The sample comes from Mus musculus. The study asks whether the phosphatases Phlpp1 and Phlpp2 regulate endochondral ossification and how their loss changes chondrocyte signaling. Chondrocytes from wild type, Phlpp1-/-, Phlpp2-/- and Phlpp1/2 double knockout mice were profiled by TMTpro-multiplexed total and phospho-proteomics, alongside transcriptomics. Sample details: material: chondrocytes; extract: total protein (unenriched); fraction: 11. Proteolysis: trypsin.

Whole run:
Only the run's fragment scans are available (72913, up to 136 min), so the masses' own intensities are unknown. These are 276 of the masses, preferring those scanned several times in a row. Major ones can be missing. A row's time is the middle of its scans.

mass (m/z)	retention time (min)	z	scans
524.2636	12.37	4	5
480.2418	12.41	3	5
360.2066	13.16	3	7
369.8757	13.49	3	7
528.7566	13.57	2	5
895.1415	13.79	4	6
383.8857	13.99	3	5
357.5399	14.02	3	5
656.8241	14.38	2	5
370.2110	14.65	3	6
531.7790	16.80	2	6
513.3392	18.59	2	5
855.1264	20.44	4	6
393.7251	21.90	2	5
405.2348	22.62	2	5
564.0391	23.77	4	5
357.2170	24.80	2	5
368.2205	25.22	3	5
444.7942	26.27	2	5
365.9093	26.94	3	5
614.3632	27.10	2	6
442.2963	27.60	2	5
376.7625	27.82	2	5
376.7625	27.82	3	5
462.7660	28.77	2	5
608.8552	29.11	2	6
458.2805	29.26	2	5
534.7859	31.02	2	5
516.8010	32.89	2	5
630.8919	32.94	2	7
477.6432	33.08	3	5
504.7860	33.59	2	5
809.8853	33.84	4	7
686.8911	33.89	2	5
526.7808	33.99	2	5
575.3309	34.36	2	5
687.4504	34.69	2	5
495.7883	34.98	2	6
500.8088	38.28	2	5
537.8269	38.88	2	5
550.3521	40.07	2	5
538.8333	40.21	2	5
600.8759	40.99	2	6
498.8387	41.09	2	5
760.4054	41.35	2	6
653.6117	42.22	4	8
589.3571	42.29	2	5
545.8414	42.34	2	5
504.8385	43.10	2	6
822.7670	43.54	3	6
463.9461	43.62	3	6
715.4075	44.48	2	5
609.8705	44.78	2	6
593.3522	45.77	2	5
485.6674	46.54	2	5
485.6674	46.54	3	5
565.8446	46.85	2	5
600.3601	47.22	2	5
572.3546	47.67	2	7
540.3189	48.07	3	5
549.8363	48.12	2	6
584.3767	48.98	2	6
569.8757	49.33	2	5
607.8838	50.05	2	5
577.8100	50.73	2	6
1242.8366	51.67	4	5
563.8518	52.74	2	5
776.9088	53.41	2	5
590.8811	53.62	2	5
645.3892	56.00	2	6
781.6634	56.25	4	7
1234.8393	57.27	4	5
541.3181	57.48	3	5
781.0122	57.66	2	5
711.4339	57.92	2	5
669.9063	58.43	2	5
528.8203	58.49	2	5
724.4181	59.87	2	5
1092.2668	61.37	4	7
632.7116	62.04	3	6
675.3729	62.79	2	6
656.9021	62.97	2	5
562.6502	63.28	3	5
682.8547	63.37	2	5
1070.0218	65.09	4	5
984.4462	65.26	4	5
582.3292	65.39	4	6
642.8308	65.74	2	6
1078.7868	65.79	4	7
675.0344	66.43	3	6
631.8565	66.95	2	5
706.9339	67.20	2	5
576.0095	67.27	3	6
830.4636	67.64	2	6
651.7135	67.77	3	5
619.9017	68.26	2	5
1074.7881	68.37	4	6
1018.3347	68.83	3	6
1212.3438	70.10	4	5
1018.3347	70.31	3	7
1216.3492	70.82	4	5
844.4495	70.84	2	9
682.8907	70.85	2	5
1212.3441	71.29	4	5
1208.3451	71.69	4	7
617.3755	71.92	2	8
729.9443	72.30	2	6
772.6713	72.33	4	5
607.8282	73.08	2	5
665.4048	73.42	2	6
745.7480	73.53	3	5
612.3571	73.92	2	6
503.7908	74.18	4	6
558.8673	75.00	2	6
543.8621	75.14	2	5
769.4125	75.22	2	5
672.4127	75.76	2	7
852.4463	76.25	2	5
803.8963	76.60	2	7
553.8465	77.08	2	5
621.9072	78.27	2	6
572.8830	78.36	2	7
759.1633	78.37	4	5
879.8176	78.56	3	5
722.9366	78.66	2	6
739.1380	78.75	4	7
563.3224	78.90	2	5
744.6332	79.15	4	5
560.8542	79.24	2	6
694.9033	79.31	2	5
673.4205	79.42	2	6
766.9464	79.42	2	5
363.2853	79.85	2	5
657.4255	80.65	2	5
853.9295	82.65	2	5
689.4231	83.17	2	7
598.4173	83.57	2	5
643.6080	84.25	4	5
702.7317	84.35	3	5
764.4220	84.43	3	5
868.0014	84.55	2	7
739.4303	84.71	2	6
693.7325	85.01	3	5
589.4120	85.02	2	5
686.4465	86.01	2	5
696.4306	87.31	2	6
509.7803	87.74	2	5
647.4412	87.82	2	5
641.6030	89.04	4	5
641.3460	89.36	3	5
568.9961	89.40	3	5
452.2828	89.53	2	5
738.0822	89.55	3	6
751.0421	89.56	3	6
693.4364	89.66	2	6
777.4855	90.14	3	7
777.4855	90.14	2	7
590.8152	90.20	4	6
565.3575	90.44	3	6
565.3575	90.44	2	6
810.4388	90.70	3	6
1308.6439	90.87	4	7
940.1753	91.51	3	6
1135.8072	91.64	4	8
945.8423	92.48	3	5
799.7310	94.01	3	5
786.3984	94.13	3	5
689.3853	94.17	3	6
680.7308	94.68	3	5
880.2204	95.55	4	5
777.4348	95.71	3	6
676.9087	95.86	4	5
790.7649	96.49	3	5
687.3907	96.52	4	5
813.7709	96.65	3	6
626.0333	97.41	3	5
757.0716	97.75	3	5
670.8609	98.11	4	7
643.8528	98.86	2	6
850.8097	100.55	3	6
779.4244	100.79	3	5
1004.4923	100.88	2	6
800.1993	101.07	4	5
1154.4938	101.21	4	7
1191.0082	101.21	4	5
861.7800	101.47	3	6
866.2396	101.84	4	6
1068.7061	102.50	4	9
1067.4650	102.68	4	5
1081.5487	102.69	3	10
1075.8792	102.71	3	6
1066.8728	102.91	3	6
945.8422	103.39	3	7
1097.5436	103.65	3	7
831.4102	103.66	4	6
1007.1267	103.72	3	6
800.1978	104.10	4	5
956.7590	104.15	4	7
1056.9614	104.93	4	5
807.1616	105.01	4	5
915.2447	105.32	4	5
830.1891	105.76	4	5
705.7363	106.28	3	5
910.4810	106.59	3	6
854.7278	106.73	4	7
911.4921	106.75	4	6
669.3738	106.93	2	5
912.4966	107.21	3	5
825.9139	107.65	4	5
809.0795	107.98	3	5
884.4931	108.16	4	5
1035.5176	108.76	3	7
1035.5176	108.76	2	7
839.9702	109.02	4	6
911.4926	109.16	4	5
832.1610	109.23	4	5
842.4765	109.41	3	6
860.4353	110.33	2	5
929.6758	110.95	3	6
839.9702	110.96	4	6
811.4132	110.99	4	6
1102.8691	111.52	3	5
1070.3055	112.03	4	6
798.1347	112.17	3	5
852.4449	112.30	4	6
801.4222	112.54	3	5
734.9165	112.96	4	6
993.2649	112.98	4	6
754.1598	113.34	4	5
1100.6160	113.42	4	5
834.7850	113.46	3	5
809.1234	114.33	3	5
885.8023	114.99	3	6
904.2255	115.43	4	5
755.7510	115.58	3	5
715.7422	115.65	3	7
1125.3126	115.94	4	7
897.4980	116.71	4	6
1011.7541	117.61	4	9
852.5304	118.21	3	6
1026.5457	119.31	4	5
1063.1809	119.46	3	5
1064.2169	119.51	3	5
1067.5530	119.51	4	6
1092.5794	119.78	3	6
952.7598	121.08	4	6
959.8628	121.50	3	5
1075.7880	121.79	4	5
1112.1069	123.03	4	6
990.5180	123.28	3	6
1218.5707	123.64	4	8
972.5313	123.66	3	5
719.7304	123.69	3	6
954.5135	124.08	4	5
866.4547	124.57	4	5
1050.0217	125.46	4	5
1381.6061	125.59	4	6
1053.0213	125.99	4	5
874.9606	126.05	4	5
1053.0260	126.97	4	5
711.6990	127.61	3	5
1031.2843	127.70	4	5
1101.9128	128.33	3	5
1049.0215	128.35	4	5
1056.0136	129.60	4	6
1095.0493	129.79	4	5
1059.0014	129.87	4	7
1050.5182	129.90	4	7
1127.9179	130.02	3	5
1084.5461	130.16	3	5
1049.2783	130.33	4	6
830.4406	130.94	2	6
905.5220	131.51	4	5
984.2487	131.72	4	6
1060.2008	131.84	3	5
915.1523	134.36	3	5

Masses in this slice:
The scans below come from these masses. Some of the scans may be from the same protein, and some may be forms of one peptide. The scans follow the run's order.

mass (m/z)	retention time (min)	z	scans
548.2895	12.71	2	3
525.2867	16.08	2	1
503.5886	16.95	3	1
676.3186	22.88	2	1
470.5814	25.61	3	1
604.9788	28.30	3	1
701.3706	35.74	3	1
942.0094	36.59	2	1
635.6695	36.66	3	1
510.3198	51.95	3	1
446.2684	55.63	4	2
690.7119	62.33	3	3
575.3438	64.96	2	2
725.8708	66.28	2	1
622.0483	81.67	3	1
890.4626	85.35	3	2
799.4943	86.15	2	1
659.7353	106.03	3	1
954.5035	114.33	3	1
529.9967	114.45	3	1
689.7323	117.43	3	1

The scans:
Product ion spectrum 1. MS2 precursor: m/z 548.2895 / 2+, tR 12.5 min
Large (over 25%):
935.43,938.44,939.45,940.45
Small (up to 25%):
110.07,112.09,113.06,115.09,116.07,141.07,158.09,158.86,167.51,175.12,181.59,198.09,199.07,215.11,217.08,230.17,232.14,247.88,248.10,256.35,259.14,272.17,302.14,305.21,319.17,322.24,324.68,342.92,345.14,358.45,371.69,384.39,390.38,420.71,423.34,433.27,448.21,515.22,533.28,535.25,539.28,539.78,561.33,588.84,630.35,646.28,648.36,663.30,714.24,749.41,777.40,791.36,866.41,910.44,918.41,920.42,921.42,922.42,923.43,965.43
Proposed sequence: [+304.2071]-QQSESGR (99%)
Protein: Mitogen-activated protein kinase kinase kinase 7 (Map3k7, Q62073)
Ions assigned: 112.09 imm. R-NH3; 158.09 y1-NH3; 175.12 y1; 215.11 y2-NH3; 232.14 y2; 302.14 y3-NH3; 305.21 cleaved tag; 319.17 y3; 345.14 int. QSE; 433.27 b1; 448.21 y4; 535.25 y5; 539.28 prec-H2O++; 539.78 prec-NH3++; 561.33 b2; 630.35 b3-H2O; 646.28 y6-NH3; 648.36 b3; 663.30 y6; 749.41 a4; 777.40 b4

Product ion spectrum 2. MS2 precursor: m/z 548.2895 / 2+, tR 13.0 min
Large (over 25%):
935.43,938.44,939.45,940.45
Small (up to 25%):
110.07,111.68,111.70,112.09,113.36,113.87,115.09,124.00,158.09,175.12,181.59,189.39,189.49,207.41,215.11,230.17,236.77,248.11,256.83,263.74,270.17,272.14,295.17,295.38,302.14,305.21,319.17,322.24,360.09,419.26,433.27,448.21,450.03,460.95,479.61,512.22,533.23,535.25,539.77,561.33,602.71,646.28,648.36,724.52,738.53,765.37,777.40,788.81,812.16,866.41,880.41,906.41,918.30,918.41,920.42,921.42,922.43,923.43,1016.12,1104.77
Same precursor as scan 1. Recurring here: scan 1's b1, b2, b3, b4, y1, y3, y4 and y5.
Proposed sequence: [+304.2071]-QQSESGR (98%)
Protein: Mitogen-activated protein kinase kinase kinase 7 (Map3k7, Q62073)
Ions assigned: 112.09 imm. R-NH3; 158.09 y1-NH3; 175.12 y1; 215.11 y2-NH3; 302.14 y3-NH3; 305.21 cleaved tag; 319.17 y3; 433.27 b1; 448.21 y4; 535.25 y5; 539.77 prec-NH3++; 561.33 b2; 646.28 y6-NH3; 648.36 b3; 777.40 b4

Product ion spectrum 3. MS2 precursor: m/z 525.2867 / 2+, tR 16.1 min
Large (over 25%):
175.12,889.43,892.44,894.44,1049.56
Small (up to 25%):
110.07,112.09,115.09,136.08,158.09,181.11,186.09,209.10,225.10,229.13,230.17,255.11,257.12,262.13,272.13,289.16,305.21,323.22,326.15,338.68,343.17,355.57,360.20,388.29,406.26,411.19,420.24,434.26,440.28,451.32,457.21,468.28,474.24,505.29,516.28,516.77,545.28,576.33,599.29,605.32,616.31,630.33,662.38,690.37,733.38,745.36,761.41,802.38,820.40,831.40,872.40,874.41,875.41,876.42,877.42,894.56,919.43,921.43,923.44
Proposed sequence: [+304.2071]-EAANANR (99%)
Protein: G protein-coupled receptor associated sorting protein 3 (Gprasp3, Q6PB60)
Ions assigned: 112.09 imm. R-NH3; 158.09 y1-NH3; 175.12 y1; 272.13 y2-NH3; 289.16 y2; 305.21 cleaved tag; 343.17 y3-NH3; 360.20 y3; 406.26 a1; 434.26 b1; 457.21 y4-NH3; 474.24 y4; 505.29 b2; 516.28 prec-H2O++; 516.77 prec-NH3++; 545.28 y5; 576.33 b3; 599.29 y6-NH3; 616.31 y6; 662.38 a4; 690.37 b4; 761.41 b5; 1049.56 prec

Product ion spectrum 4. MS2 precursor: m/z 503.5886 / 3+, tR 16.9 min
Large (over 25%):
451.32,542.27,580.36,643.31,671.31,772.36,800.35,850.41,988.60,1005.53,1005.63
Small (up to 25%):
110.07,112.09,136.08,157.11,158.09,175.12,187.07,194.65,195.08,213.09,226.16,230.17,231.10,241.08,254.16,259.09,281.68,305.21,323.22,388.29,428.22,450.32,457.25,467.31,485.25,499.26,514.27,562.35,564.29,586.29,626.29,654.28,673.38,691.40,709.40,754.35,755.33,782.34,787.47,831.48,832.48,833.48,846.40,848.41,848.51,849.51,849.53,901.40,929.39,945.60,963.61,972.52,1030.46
Proposed sequence: RPSSGGEEEEK[+304.2071] (99%)
Protein: Cell cycle and apoptosis regulator protein 2 (Ccar2, Q8VDP4)
Ions assigned: 112.09 imm. R-NH3; 226.16 y1++; 254.16 b2; 281.68 y2-H2O++; 305.21 cleaved tag; 428.22 b4; 451.32 y1; 457.25 a5; 485.25 b5; 514.27 a6; 542.27 b6; 562.35 y2-H2O; 580.36 y2; 643.31 a7; 654.28 b7-NH3; 671.31 b7; 691.40 y3-H2O; 709.40 y3; 772.36 a8; 782.34 b8-H2O; 800.35 b8; 901.40 a9; 929.39 b9

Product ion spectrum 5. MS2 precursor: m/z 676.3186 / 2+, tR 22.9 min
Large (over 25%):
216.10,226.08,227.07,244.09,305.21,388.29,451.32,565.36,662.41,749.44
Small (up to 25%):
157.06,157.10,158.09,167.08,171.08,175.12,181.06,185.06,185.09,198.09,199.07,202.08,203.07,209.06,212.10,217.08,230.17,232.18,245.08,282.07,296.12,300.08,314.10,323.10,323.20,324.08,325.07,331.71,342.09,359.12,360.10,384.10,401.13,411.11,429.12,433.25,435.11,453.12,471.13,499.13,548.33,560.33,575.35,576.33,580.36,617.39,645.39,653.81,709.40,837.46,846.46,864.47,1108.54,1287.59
Proposed sequence: NEDEDSPNK[+304.2071] (99%)
Protein: Large ribosomal subunit protein eL31 (Rpl31, P62900)
Ions assigned: 157.10 int. SP-CO; 167.08 int. SP-H2O; 185.06 int. DS-H2O; 185.09 int. SP; 203.07 int. DS; 212.10 int. PN; 216.10 a2; 217.08 int. ED-CO; 226.08 b2-H2O; 227.07 b2-NH3; 244.09 b2; 245.08 int. ED; 305.21 cleaved tag; 342.09 b3-NH3; 359.12 b3; 360.10 int. DED; 451.32 y1; 471.13 b4-NH3; 548.33 y2-NH3; 565.36 y2; 645.39 y3-NH3; 662.41 y3; 749.44 y4; 846.46 y5-H2O; 864.47 y5; 1108.54 y7

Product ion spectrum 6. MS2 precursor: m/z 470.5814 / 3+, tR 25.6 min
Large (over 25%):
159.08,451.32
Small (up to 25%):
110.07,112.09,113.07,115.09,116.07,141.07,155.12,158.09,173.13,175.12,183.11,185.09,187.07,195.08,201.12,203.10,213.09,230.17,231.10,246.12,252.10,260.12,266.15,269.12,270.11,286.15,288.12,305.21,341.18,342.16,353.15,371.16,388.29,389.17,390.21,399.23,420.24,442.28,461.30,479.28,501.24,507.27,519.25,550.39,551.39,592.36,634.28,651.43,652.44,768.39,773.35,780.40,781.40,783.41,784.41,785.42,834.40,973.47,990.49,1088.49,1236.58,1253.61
Proposed sequence: [+304.2071]-DSLRDESQR (99%)
Protein: Coiled-coil domain-containing protein 43 (Ccdc43, Q9CR29)
Ions assigned: 112.09 imm. R-NH3; 158.09 y1-NH3; 175.12 y1; 286.15 y2-NH3; 305.21 cleaved tag; 390.21 y3; 420.24 b1; 479.28 a2; 501.24 y4-H2O; 507.27 b2; 519.25 y4; 592.36 a3; 634.28 y5; 773.35 y6-NH3; 973.47 y8-NH3; 990.49 y8

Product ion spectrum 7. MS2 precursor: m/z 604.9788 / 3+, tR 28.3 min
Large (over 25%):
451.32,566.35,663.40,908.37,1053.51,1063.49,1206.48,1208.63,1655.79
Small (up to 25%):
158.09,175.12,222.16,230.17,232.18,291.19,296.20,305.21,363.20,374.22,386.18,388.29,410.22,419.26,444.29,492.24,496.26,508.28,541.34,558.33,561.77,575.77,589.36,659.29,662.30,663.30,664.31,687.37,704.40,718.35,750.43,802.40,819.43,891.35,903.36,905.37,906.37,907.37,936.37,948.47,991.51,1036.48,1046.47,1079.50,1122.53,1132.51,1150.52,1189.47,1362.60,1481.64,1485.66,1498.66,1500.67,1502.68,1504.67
Proposed sequence: [+304.2071]-RNEDEDSPN[+0.9840]K[+304.2071] (99%)
Protein: Large ribosomal subunit protein eL31 (Rpl31, P62900)
Ions assigned: 305.21 cleaved tag; 410.22 b4++; 451.32 y1; 558.33 b2-NH3; 566.35 y2; 575.77 b7++; 663.40 y3; 687.37 b3-NH3; 704.40 b3; 750.43 y4; 802.40 b4-NH3; 819.43 b4; 948.47 b5; 1046.47 b6-NH3; 1063.49 b6; 1122.53 a7; 1132.51 b7-H2O; 1150.52 b7; 1362.60 b9

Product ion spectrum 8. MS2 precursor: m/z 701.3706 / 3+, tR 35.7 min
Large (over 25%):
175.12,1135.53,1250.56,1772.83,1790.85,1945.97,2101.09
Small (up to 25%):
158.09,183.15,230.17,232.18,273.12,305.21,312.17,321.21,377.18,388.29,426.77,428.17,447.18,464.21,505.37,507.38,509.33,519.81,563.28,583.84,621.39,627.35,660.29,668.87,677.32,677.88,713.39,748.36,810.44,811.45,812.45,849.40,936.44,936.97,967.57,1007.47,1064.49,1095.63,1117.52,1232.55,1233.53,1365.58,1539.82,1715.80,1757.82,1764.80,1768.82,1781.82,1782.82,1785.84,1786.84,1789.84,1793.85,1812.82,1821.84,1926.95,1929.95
Proposed sequence: [+304.2071]-K[+304.2071]DDAGASTANVSSDR (99%)
Protein: Coiled-coil domain-containing protein 43 (Ccdc43, Q9CR29)
Ions assigned: 158.09 y1-NH3; 175.12 y1; 273.12 y2-NH3; 305.21 cleaved tag; 377.18 y3; 426.77 b2++; 447.18 y4-NH3; 464.21 y4; 519.81 b4++; 563.28 y5; 583.84 b6++; 627.35 b7++; 660.29 y6-NH3; 668.87 b8-H2O++; 677.32 y6; 677.88 b8++; 713.39 b9++; 748.36 y7; 849.40 y8; 936.44 y9; 967.57 b3; 1007.47 y10; 1064.49 y11; 1095.63 b5; 1117.52 y12-H2O; 1135.53 y12; 1232.55 y13-H2O; 1233.53 y13-NH3; 1250.56 y13; 1365.58 y14; 1539.82 b10

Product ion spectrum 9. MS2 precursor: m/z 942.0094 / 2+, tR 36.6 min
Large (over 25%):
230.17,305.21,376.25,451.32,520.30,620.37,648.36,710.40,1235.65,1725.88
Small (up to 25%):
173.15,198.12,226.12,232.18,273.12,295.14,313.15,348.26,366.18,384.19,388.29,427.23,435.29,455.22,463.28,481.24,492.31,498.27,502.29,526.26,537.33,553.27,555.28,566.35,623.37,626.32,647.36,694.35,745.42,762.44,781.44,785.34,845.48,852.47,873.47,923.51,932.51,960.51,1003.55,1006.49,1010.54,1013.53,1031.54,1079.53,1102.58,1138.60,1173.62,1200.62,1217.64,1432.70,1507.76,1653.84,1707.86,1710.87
Proposed sequence: [+304.2071]-ASGQPQSAAASGDK[+304.2071] (99%)
Protein: ADP-ribosylation factor GTPase-activating protein 1 (Arfgap1, Q9EPJ9)
Ions assigned: 198.12 int. QP-CO; 226.12 int. QP; 273.12 int. SGQ; 295.14 int. PQS-H2O; 305.21 cleaved tag; 313.15 int. PQS; 348.26 a1; 376.25 b1; 384.19 int. PQSA; 435.29 a2; 451.32 y1; 455.22 int. PQSAA; 463.28 b2; 492.31 a3; 502.29 b3-H2O; 520.30 b3; 526.26 int. PQSAAA; 566.35 y2; 620.37 a4; 623.37 y3; 648.36 b4; 710.40 y4; 745.42 b5; 781.44 y5; 845.48 a6; 852.47 y6; 873.47 b6; 923.51 y7; 932.51 a7; 960.51 b7; 1003.55 a8; 1010.54 y8; 1013.53 b8-H2O; 1031.54 b8; 1102.58 b9; 1138.60 y9; 1173.62 b10; 1217.64 y10-H2O; 1235.65 y10; 1432.70 b13; 1507.76 y13

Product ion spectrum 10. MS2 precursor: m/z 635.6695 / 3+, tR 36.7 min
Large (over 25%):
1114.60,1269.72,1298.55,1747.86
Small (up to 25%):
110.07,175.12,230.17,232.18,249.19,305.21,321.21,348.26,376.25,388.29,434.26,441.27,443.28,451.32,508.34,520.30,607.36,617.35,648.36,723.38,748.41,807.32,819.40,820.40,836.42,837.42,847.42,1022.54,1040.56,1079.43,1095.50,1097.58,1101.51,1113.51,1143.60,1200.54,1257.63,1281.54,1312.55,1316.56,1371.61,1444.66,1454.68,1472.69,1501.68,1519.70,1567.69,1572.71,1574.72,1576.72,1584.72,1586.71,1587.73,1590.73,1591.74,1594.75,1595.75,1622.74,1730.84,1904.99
Proposed sequence: none found

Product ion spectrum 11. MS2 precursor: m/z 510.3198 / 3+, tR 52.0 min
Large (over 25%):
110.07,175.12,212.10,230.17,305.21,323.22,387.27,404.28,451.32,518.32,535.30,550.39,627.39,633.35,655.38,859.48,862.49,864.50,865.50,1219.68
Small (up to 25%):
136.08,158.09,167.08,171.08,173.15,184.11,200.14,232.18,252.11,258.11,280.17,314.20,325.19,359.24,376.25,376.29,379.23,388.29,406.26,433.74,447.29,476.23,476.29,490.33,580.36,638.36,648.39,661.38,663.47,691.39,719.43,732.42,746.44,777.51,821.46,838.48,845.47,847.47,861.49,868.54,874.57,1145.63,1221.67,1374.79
Proposed sequence: [+304.2071]-VNHPNIVK[+304.2071] (99%)
Protein: Mitogen-activated protein kinase kinase kinase 7 (Map3k7, Q62073)
Ions assigned: 110.07 imm. H; 305.21 cleaved tag; 325.19 int. PNI; 376.29 a1; 404.28 b1; 433.74 b5++; 451.32 y1; 490.33 a2; 518.32 b2; 550.39 y2; 627.39 a3; 638.36 b3-NH3; 655.38 b3; 663.47 y3; 777.51 y4; 874.57 y5

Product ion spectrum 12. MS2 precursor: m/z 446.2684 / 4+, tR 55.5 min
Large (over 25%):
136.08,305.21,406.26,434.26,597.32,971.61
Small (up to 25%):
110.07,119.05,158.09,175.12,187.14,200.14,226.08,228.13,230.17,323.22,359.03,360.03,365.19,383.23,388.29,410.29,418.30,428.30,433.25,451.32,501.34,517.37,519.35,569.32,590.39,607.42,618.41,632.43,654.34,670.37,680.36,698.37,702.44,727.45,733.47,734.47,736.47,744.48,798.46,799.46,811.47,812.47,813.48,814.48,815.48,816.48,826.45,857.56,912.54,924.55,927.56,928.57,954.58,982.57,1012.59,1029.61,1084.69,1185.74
Proposed sequence: [+304.2071]-EYTINIHK[+304.2071]R (99%)
Protein: Large ribosomal subunit protein eL31 (Rpl31, P62900)
Ions assigned: 110.07 imm. H; 136.08 imm. Y; 158.09 y1-NH3; 175.12 y1; 200.14 int. IN-CO; 228.13 int. IN; 305.21 cleaved tag; 365.19 int. NIH; 406.26 a1; 434.26 b1; 569.32 a2; 590.39 y2-NH3; 597.32 b2; 607.42 y2; 670.37 a3; 680.36 b3-H2O; 698.37 b3; 727.45 y3-NH3; 744.48 y3; 857.56 y4; 954.58 y5-NH3; 971.61 y5; 1084.69 y6; 1185.74 y7

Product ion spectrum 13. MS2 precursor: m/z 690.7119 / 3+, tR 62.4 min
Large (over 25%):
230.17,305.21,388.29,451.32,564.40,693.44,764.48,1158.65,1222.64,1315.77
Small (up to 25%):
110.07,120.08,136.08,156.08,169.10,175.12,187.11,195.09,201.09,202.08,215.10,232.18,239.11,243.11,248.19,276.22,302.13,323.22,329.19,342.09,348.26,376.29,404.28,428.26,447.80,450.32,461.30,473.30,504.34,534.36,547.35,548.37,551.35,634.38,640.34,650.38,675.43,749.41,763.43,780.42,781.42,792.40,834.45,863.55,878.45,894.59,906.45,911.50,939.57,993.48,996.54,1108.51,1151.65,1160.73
Proposed sequence: VDSNK[+304.2071]EDDVAELK[+304.2071] (99%)
Protein: Rap1 GTPase-GDP dissociation stimulator 1 (Rap1gds1, E9Q912)
Ions assigned: 187.11 a2; 215.10 b2; 302.13 b3; 305.21 cleaved tag; 451.32 y1; 564.40 y2; 634.38 int. SNK[+304.2071]; 675.43 y3-H2O; 693.44 y3; 749.41 int. DSNK[+304.2071]; 763.43 int. SNK[+304.2071]E; 764.48 y4; 792.40 int. K[+304.2071]EDD; 863.55 y5; 1222.64 y8

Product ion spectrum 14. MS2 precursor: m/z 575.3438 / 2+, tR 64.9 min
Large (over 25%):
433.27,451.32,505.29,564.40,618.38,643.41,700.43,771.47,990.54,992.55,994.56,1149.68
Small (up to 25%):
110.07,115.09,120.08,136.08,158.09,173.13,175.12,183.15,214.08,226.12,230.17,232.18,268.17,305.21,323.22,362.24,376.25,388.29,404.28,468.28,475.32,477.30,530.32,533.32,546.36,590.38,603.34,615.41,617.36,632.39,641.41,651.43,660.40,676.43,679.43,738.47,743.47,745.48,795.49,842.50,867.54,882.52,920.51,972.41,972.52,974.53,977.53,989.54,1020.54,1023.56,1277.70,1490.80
Proposed sequence: [+304.2071]-VEVLTER (90%)
Protein: Lysyl oxidase homolog 2 (Loxl2, P58022)
Ions assigned: 158.09 y1-NH3; 175.12 y1; 305.21 cleaved tag; 404.28 b1; 533.32 b2; 617.36 y5; 632.39 b3; 745.48 b4; 1149.68 prec

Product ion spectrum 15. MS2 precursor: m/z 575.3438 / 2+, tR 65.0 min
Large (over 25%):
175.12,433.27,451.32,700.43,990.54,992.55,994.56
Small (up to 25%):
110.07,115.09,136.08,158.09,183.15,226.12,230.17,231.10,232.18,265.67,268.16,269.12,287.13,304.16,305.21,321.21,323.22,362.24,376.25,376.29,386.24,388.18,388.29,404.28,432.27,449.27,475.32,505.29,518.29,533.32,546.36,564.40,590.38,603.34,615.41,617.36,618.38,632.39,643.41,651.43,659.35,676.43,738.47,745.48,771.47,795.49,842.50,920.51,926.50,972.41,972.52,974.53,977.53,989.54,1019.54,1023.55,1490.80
Same precursor as scan 14 and at about the same time. Shared peaks include scan 14's b1, b2, b3, b4, y1 and y5.
Proposed sequence: [+304.2071]-VEVLTER (99%)
Protein: Lysyl oxidase homolog 2 (Loxl2, P58022)
Ions assigned: 158.09 y1-NH3; 175.12 y1; 287.13 y2-NH3; 304.16 y2; 305.21 cleaved tag; 376.29 a1; 388.18 y3-NH3; 404.28 b1; 518.29 y4; 533.32 b2; 617.36 y5; 632.39 b3; 745.48 b4

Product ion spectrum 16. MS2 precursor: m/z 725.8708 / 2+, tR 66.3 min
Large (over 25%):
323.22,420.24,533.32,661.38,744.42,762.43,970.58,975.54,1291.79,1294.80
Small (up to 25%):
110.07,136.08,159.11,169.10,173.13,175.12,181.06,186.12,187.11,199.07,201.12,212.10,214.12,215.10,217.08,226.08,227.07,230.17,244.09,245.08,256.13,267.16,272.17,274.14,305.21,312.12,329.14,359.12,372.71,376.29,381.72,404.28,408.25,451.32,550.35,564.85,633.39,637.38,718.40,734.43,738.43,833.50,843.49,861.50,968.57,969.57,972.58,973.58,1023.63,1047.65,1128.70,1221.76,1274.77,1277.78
Proposed sequence: [+304.2071]-N[+0.9840]LQTVNVDEN (99%)
Protein: Large ribosomal subunit protein eL31 (Rpl31, P62900)
Ions assigned: 244.09 y2-H2O; 245.08 y2-NH3; 305.21 cleaved tag; 329.14 int. NVD; 359.12 y3-H2O; 420.24 b1; 533.32 b2; 633.39 a3; 661.38 b3; 734.43 a4; 744.42 b4-H2O; 762.43 b4; 833.50 a5; 843.49 b5-H2O; 861.50 b5; 975.54 b6

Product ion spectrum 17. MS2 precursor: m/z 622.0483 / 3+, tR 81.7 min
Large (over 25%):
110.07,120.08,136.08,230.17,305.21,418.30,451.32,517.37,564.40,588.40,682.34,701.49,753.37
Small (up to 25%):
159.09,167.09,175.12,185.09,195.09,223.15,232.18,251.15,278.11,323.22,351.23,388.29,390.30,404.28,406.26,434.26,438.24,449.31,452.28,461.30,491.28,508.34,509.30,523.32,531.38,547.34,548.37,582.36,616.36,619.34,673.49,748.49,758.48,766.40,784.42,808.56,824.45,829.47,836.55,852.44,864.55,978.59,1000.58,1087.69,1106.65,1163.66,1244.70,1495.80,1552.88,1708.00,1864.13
Proposed sequence: [+304.2071]-LVALYNQGHIK[+304.2071] (99%)
Protein: Synaptic vesicle membrane protein VAT-1 homolog (Vat1, Q62465)
Ions assigned: 110.07 imm. H; 136.08 imm. Y; 167.09 int. GH-CO; 195.09 int. GH; 223.15 int. HI-CO; 251.15 int. HI; 278.11 int. YN; 305.21 cleaved tag; 351.23 y3++; 390.30 a1; 418.30 b1; 451.32 y1; 517.37 b2; 564.40 y2; 588.40 b3; 673.49 a4; 701.49 b4; 758.48 y4; 836.55 a5; 864.55 b5; 978.59 b6; 1000.58 y6; 1106.65 b7; 1864.13 prec

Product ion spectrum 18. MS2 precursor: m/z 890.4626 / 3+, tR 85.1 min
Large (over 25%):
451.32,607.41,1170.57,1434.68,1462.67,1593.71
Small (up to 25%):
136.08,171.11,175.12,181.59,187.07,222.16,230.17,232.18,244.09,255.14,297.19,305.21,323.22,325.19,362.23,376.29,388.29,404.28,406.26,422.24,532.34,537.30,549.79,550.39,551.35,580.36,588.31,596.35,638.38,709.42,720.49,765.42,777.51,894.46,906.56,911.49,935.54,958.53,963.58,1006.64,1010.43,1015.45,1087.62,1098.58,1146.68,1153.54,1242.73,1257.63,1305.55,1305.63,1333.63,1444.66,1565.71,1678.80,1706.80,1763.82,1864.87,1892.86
Proposed sequence: [+304.2071]-RTGYESGDYEMLGEGLGVK[+304.2071] (99%)
Protein: Dynactin subunit 2 (Dctn2, Q99KJ8)
Ions assigned: 136.08 imm. Y; 171.11 int. LG; 187.07 int. GE; 244.09 int. GEG; 305.21 cleaved tag; 451.32 y1; 550.39 y2; 607.41 y3; 720.49 y4; 765.42 b4-NH3; 777.51 y5; 894.46 b5-NH3; 906.56 y6; 911.49 b5; 963.58 y7; 1153.54 b8-NH3; 1170.57 b8; 1305.63 a9; 1333.63 b9; 1434.68 a10; 1444.66 b10-H2O; 1462.67 b10; 1565.71 a11; 1593.71 b11; 1678.80 a12; 1706.80 b12; 1763.82 b13; 1864.87 a14; 1892.86 b14

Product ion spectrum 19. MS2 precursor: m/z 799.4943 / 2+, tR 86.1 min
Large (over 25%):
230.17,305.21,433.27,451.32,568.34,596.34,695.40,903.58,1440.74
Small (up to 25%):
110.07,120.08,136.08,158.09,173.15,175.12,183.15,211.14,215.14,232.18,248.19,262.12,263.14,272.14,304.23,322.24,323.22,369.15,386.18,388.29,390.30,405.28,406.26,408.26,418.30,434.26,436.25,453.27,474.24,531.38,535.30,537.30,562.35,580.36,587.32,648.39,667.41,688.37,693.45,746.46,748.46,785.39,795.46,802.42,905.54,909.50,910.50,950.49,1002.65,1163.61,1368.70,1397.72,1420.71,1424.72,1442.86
Proposed sequence: [+304.2071]-QYVPIIEK[+304.2071] (99%)
Protein: Lanosterol 14-alpha demethylase (Cyp51a1, Q8K0C4)
Ions assigned: 136.08 imm. Y; 183.15 int. PI-CO; 211.14 int. PI; 263.14 int. YV; 305.21 cleaved tag; 405.28 a1; 433.27 b1; 451.32 y1; 453.27 int. PIIE; 562.35 y2-H2O; 568.34 a2; 580.36 y2; 596.34 b2; 667.41 a3; 693.45 y3; 695.40 b3; 903.58 y5; 905.54 b5; 1002.65 y6
Probable co-eluting peptide: [+304.2071]-ETLFNTLANNR/2 at m/z 798.94, with 175.12 y1; 474.24 y4; 535.30 b2; 587.32 y5; 648.39 b3; 688.37 y6; 795.46 b4; 802.42 y7; 909.50 b5; 1163.61 y10

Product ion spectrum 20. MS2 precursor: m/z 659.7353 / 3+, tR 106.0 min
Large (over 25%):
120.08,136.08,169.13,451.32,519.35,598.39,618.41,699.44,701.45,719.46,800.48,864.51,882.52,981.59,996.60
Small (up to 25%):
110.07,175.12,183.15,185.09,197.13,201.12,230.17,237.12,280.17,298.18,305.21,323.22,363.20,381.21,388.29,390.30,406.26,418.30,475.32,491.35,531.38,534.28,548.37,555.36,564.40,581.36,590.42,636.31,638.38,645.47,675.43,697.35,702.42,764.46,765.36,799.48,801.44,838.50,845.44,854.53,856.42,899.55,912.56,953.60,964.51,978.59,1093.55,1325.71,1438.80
Proposed sequence: [+304.2071]-TLVTYVPVTTFK[+304.2071] (99%)
Protein: Large ribosomal subunit protein eL31 (Rpl31, P62900)
Ions assigned: 120.08 imm. F; 136.08 imm. Y; 169.13 int. VP-CO; 197.13 int. VP; 201.12 int. VT; 280.17 int. PVT-H2O; 298.18 int. PVT; 305.21 cleaved tag; 406.26 b1; 451.32 y1; 491.35 a2; 519.35 b2; 581.36 y2-NH3; 590.42 a3; 598.39 y2; 618.41 b3; 699.44 y3; 701.45 b4-H2O; 719.46 b4; 800.48 y4; 854.53 a5; 864.51 b5-H2O; 882.52 b5; 899.55 y5; 953.60 a6; 978.59 y6-H2O; 981.59 b6; 996.60 y6

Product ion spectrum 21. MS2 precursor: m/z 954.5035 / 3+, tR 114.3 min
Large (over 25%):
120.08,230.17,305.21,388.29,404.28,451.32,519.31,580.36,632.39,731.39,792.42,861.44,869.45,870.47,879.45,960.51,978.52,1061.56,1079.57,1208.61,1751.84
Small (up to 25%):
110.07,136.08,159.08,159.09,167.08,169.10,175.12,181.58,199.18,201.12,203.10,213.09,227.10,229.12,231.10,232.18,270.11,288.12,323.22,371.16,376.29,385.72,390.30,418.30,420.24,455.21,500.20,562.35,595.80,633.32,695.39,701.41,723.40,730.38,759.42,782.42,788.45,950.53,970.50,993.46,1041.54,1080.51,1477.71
Proposed sequence: [+304.2071]-VDLC[+57.0215]SVTEGTEVILATSSDEK[+304.2071] (99%)
Protein: Intraflagellar transport protein 25 homolog (Ift25, Q9D6H2)
Ions assigned: 159.08 int. GT; 201.12 int. VT; 203.10 int. TE-CO; 213.09 int. TE-H2O; 229.12 int. DL; 231.10 int. TE; 270.11 int. TEG-H2O; 288.12 int. TEG; 305.21 cleaved tag; 376.29 a1; 404.28 b1; 451.32 y1; 519.31 b2; 562.35 y2-H2O; 580.36 y2; 632.39 b3; 695.39 y3; 782.42 y4; 792.42 b4; 861.44 b5-H2O; 869.45 y5; 879.45 b5; 950.53 a6; 960.51 b6-H2O; 970.50 y6; 978.52 b6; 1041.54 y7; 1061.56 b7-H2O; 1079.57 b7; 1208.61 b8; 1477.71 b11-H2O

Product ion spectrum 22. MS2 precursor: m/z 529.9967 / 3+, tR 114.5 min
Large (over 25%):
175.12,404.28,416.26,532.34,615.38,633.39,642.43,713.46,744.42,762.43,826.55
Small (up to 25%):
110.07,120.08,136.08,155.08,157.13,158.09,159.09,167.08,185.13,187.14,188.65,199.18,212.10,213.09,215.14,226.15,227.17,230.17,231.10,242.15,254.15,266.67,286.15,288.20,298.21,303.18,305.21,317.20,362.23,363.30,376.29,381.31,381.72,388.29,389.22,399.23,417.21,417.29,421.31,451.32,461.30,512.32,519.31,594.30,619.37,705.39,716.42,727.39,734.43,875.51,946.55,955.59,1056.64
Proposed sequence: [+304.2071]-VQTEIALLLQR (99%)
Protein: Mitogen-activated protein kinase kinase kinase 7 (Map3k7, Q62073)
Ions assigned: 157.13 int. IA-CO; 158.09 y1-NH3; 175.12 y1; 185.13 int. IA; 199.18 int. LL-CO; 213.09 int. TE-H2O; 227.17 int. LL; 231.10 int. TE; 242.15 int. LQ; 286.15 y2-NH3; 298.21 int. IAL; 303.18 y2; 305.21 cleaved tag; 376.29 a1; 399.23 y3-NH3; 404.28 b1; 416.26 y3; 512.32 y4-NH3; 532.34 b2; 615.38 b3-H2O; 633.39 b3; 642.43 y5; 713.46 y6; 734.43 a4; 744.42 b4-H2O; 762.43 b4; 826.55 y7; 875.51 b5; 946.55 b6; 955.59 y8; 1056.64 y9

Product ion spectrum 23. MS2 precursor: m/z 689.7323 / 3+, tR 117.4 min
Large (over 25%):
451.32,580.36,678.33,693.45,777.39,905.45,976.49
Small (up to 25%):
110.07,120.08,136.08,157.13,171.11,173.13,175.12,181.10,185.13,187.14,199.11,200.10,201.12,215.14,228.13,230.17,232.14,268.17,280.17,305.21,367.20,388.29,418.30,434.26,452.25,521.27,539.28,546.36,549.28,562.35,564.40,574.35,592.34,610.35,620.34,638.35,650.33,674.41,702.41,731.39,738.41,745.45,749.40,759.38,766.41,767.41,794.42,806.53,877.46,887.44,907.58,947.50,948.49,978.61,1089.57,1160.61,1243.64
Proposed sequence: [+304.2071]-EDEVQAIATLIEK[+304.2071] (99%)
Protein: Coiled-coil domain-containing protein 43 (Ccdc43, Q9CR29)
Ions assigned: 157.13 int. AI-CO; 185.13 int. AI; 187.14 int. TL-CO; 200.10 int. QA; 215.14 int. TL; 228.13 int. VQ; 305.21 cleaved tag; 434.26 b1; 451.32 y1; 546.36 y7++; 549.28 b2; 562.35 y2-H2O; 580.36 y2; 650.33 a3; 678.33 b3; 693.45 y3; 749.40 a4; 759.38 b4-H2O; 777.39 b4; 806.53 y4; 877.46 a5; 887.44 b5-H2O; 905.45 b5; 907.58 y5; 948.49 a6; 976.49 b6; 978.61 y6; 1089.57 b7; 1160.61 b8; 1243.64 b9-H2O

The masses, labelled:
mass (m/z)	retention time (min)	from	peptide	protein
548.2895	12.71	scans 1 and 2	[+304.2071]-QQSESGR	Map3k7
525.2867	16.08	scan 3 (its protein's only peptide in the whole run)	[+304.2071]-EAANANR	Gprasp3 (rests on one peptide)
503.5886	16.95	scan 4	RPSSGGEEEEK[+304.2071]	Ccar2
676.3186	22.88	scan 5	NEDEDSPNK[+304.2071]	Rpl31
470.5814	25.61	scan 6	[+304.2071]-DSLRDESQR	Ccdc43
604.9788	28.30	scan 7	[+304.2071]-RNEDEDSPN[+0.9840]K[+304.2071]	Rpl31
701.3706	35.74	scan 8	[+304.2071]-K[+304.2071]DDAGASTANVSSDR	Ccdc43
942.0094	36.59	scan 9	[+304.2071]-ASGQPQSAAASGDK[+304.2071]	Arfgap1
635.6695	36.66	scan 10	unknown	-
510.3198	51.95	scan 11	[+304.2071]-VNHPNIVK[+304.2071]	Map3k7
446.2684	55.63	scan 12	[+304.2071]-EYTINIHK[+304.2071]R	Rpl31
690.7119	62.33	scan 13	VDSNK[+304.2071]EDDVAELK[+304.2071]	Rap1gds1
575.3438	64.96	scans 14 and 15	[+304.2071]-VEVLTER	Loxl2
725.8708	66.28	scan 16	[+304.2071]-N[+0.9840]LQTVNVDEN	Rpl31
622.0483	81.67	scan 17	[+304.2071]-LVALYNQGHIK[+304.2071]	Vat1
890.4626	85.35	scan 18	[+304.2071]-RTGYESGDYEMLGEGLGVK[+304.2071]	Dctn2
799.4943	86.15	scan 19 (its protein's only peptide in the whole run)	[+304.2071]-QYVPIIEK[+304.2071]	Cyp51a1 (rests on one peptide)
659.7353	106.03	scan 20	[+304.2071]-TLVTYVPVTTFK[+304.2071]	Rpl31
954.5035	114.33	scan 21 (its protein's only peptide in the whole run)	[+304.2071]-VDLC[+57.0215]SVTEGTEVILATSSDEK[+304.2071]	Ift25 (rests on one peptide)
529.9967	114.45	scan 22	[+304.2071]-VQTEIALLLQR	Map3k7
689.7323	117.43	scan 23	[+304.2071]-EDEVQAIATLIEK[+304.2071]	Ccdc43

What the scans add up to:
- Scans 1, 2, 11 and 22: 3 peptides of Mitogen-activated protein kinase kinase kinase 7 (Map3k7, Q62073). These scans cover residues 84-91, 359-365 and 509-519 of its 579 residues.
- Scans 5, 7, 12, 16 and 20: 5 peptides of Large ribosomal subunit protein eL31 (Rpl31, P62900). These scans cover residues 24-32, 92-101 and 104-125 of its 125 residues.
- Scans 6, 8 and 23: 3 peptides of Coiled-coil domain-containing protein 43 (Ccdc43, Q9CR29). These scans cover residues 95-107, 146-160 and 180-188 of its 222 residues.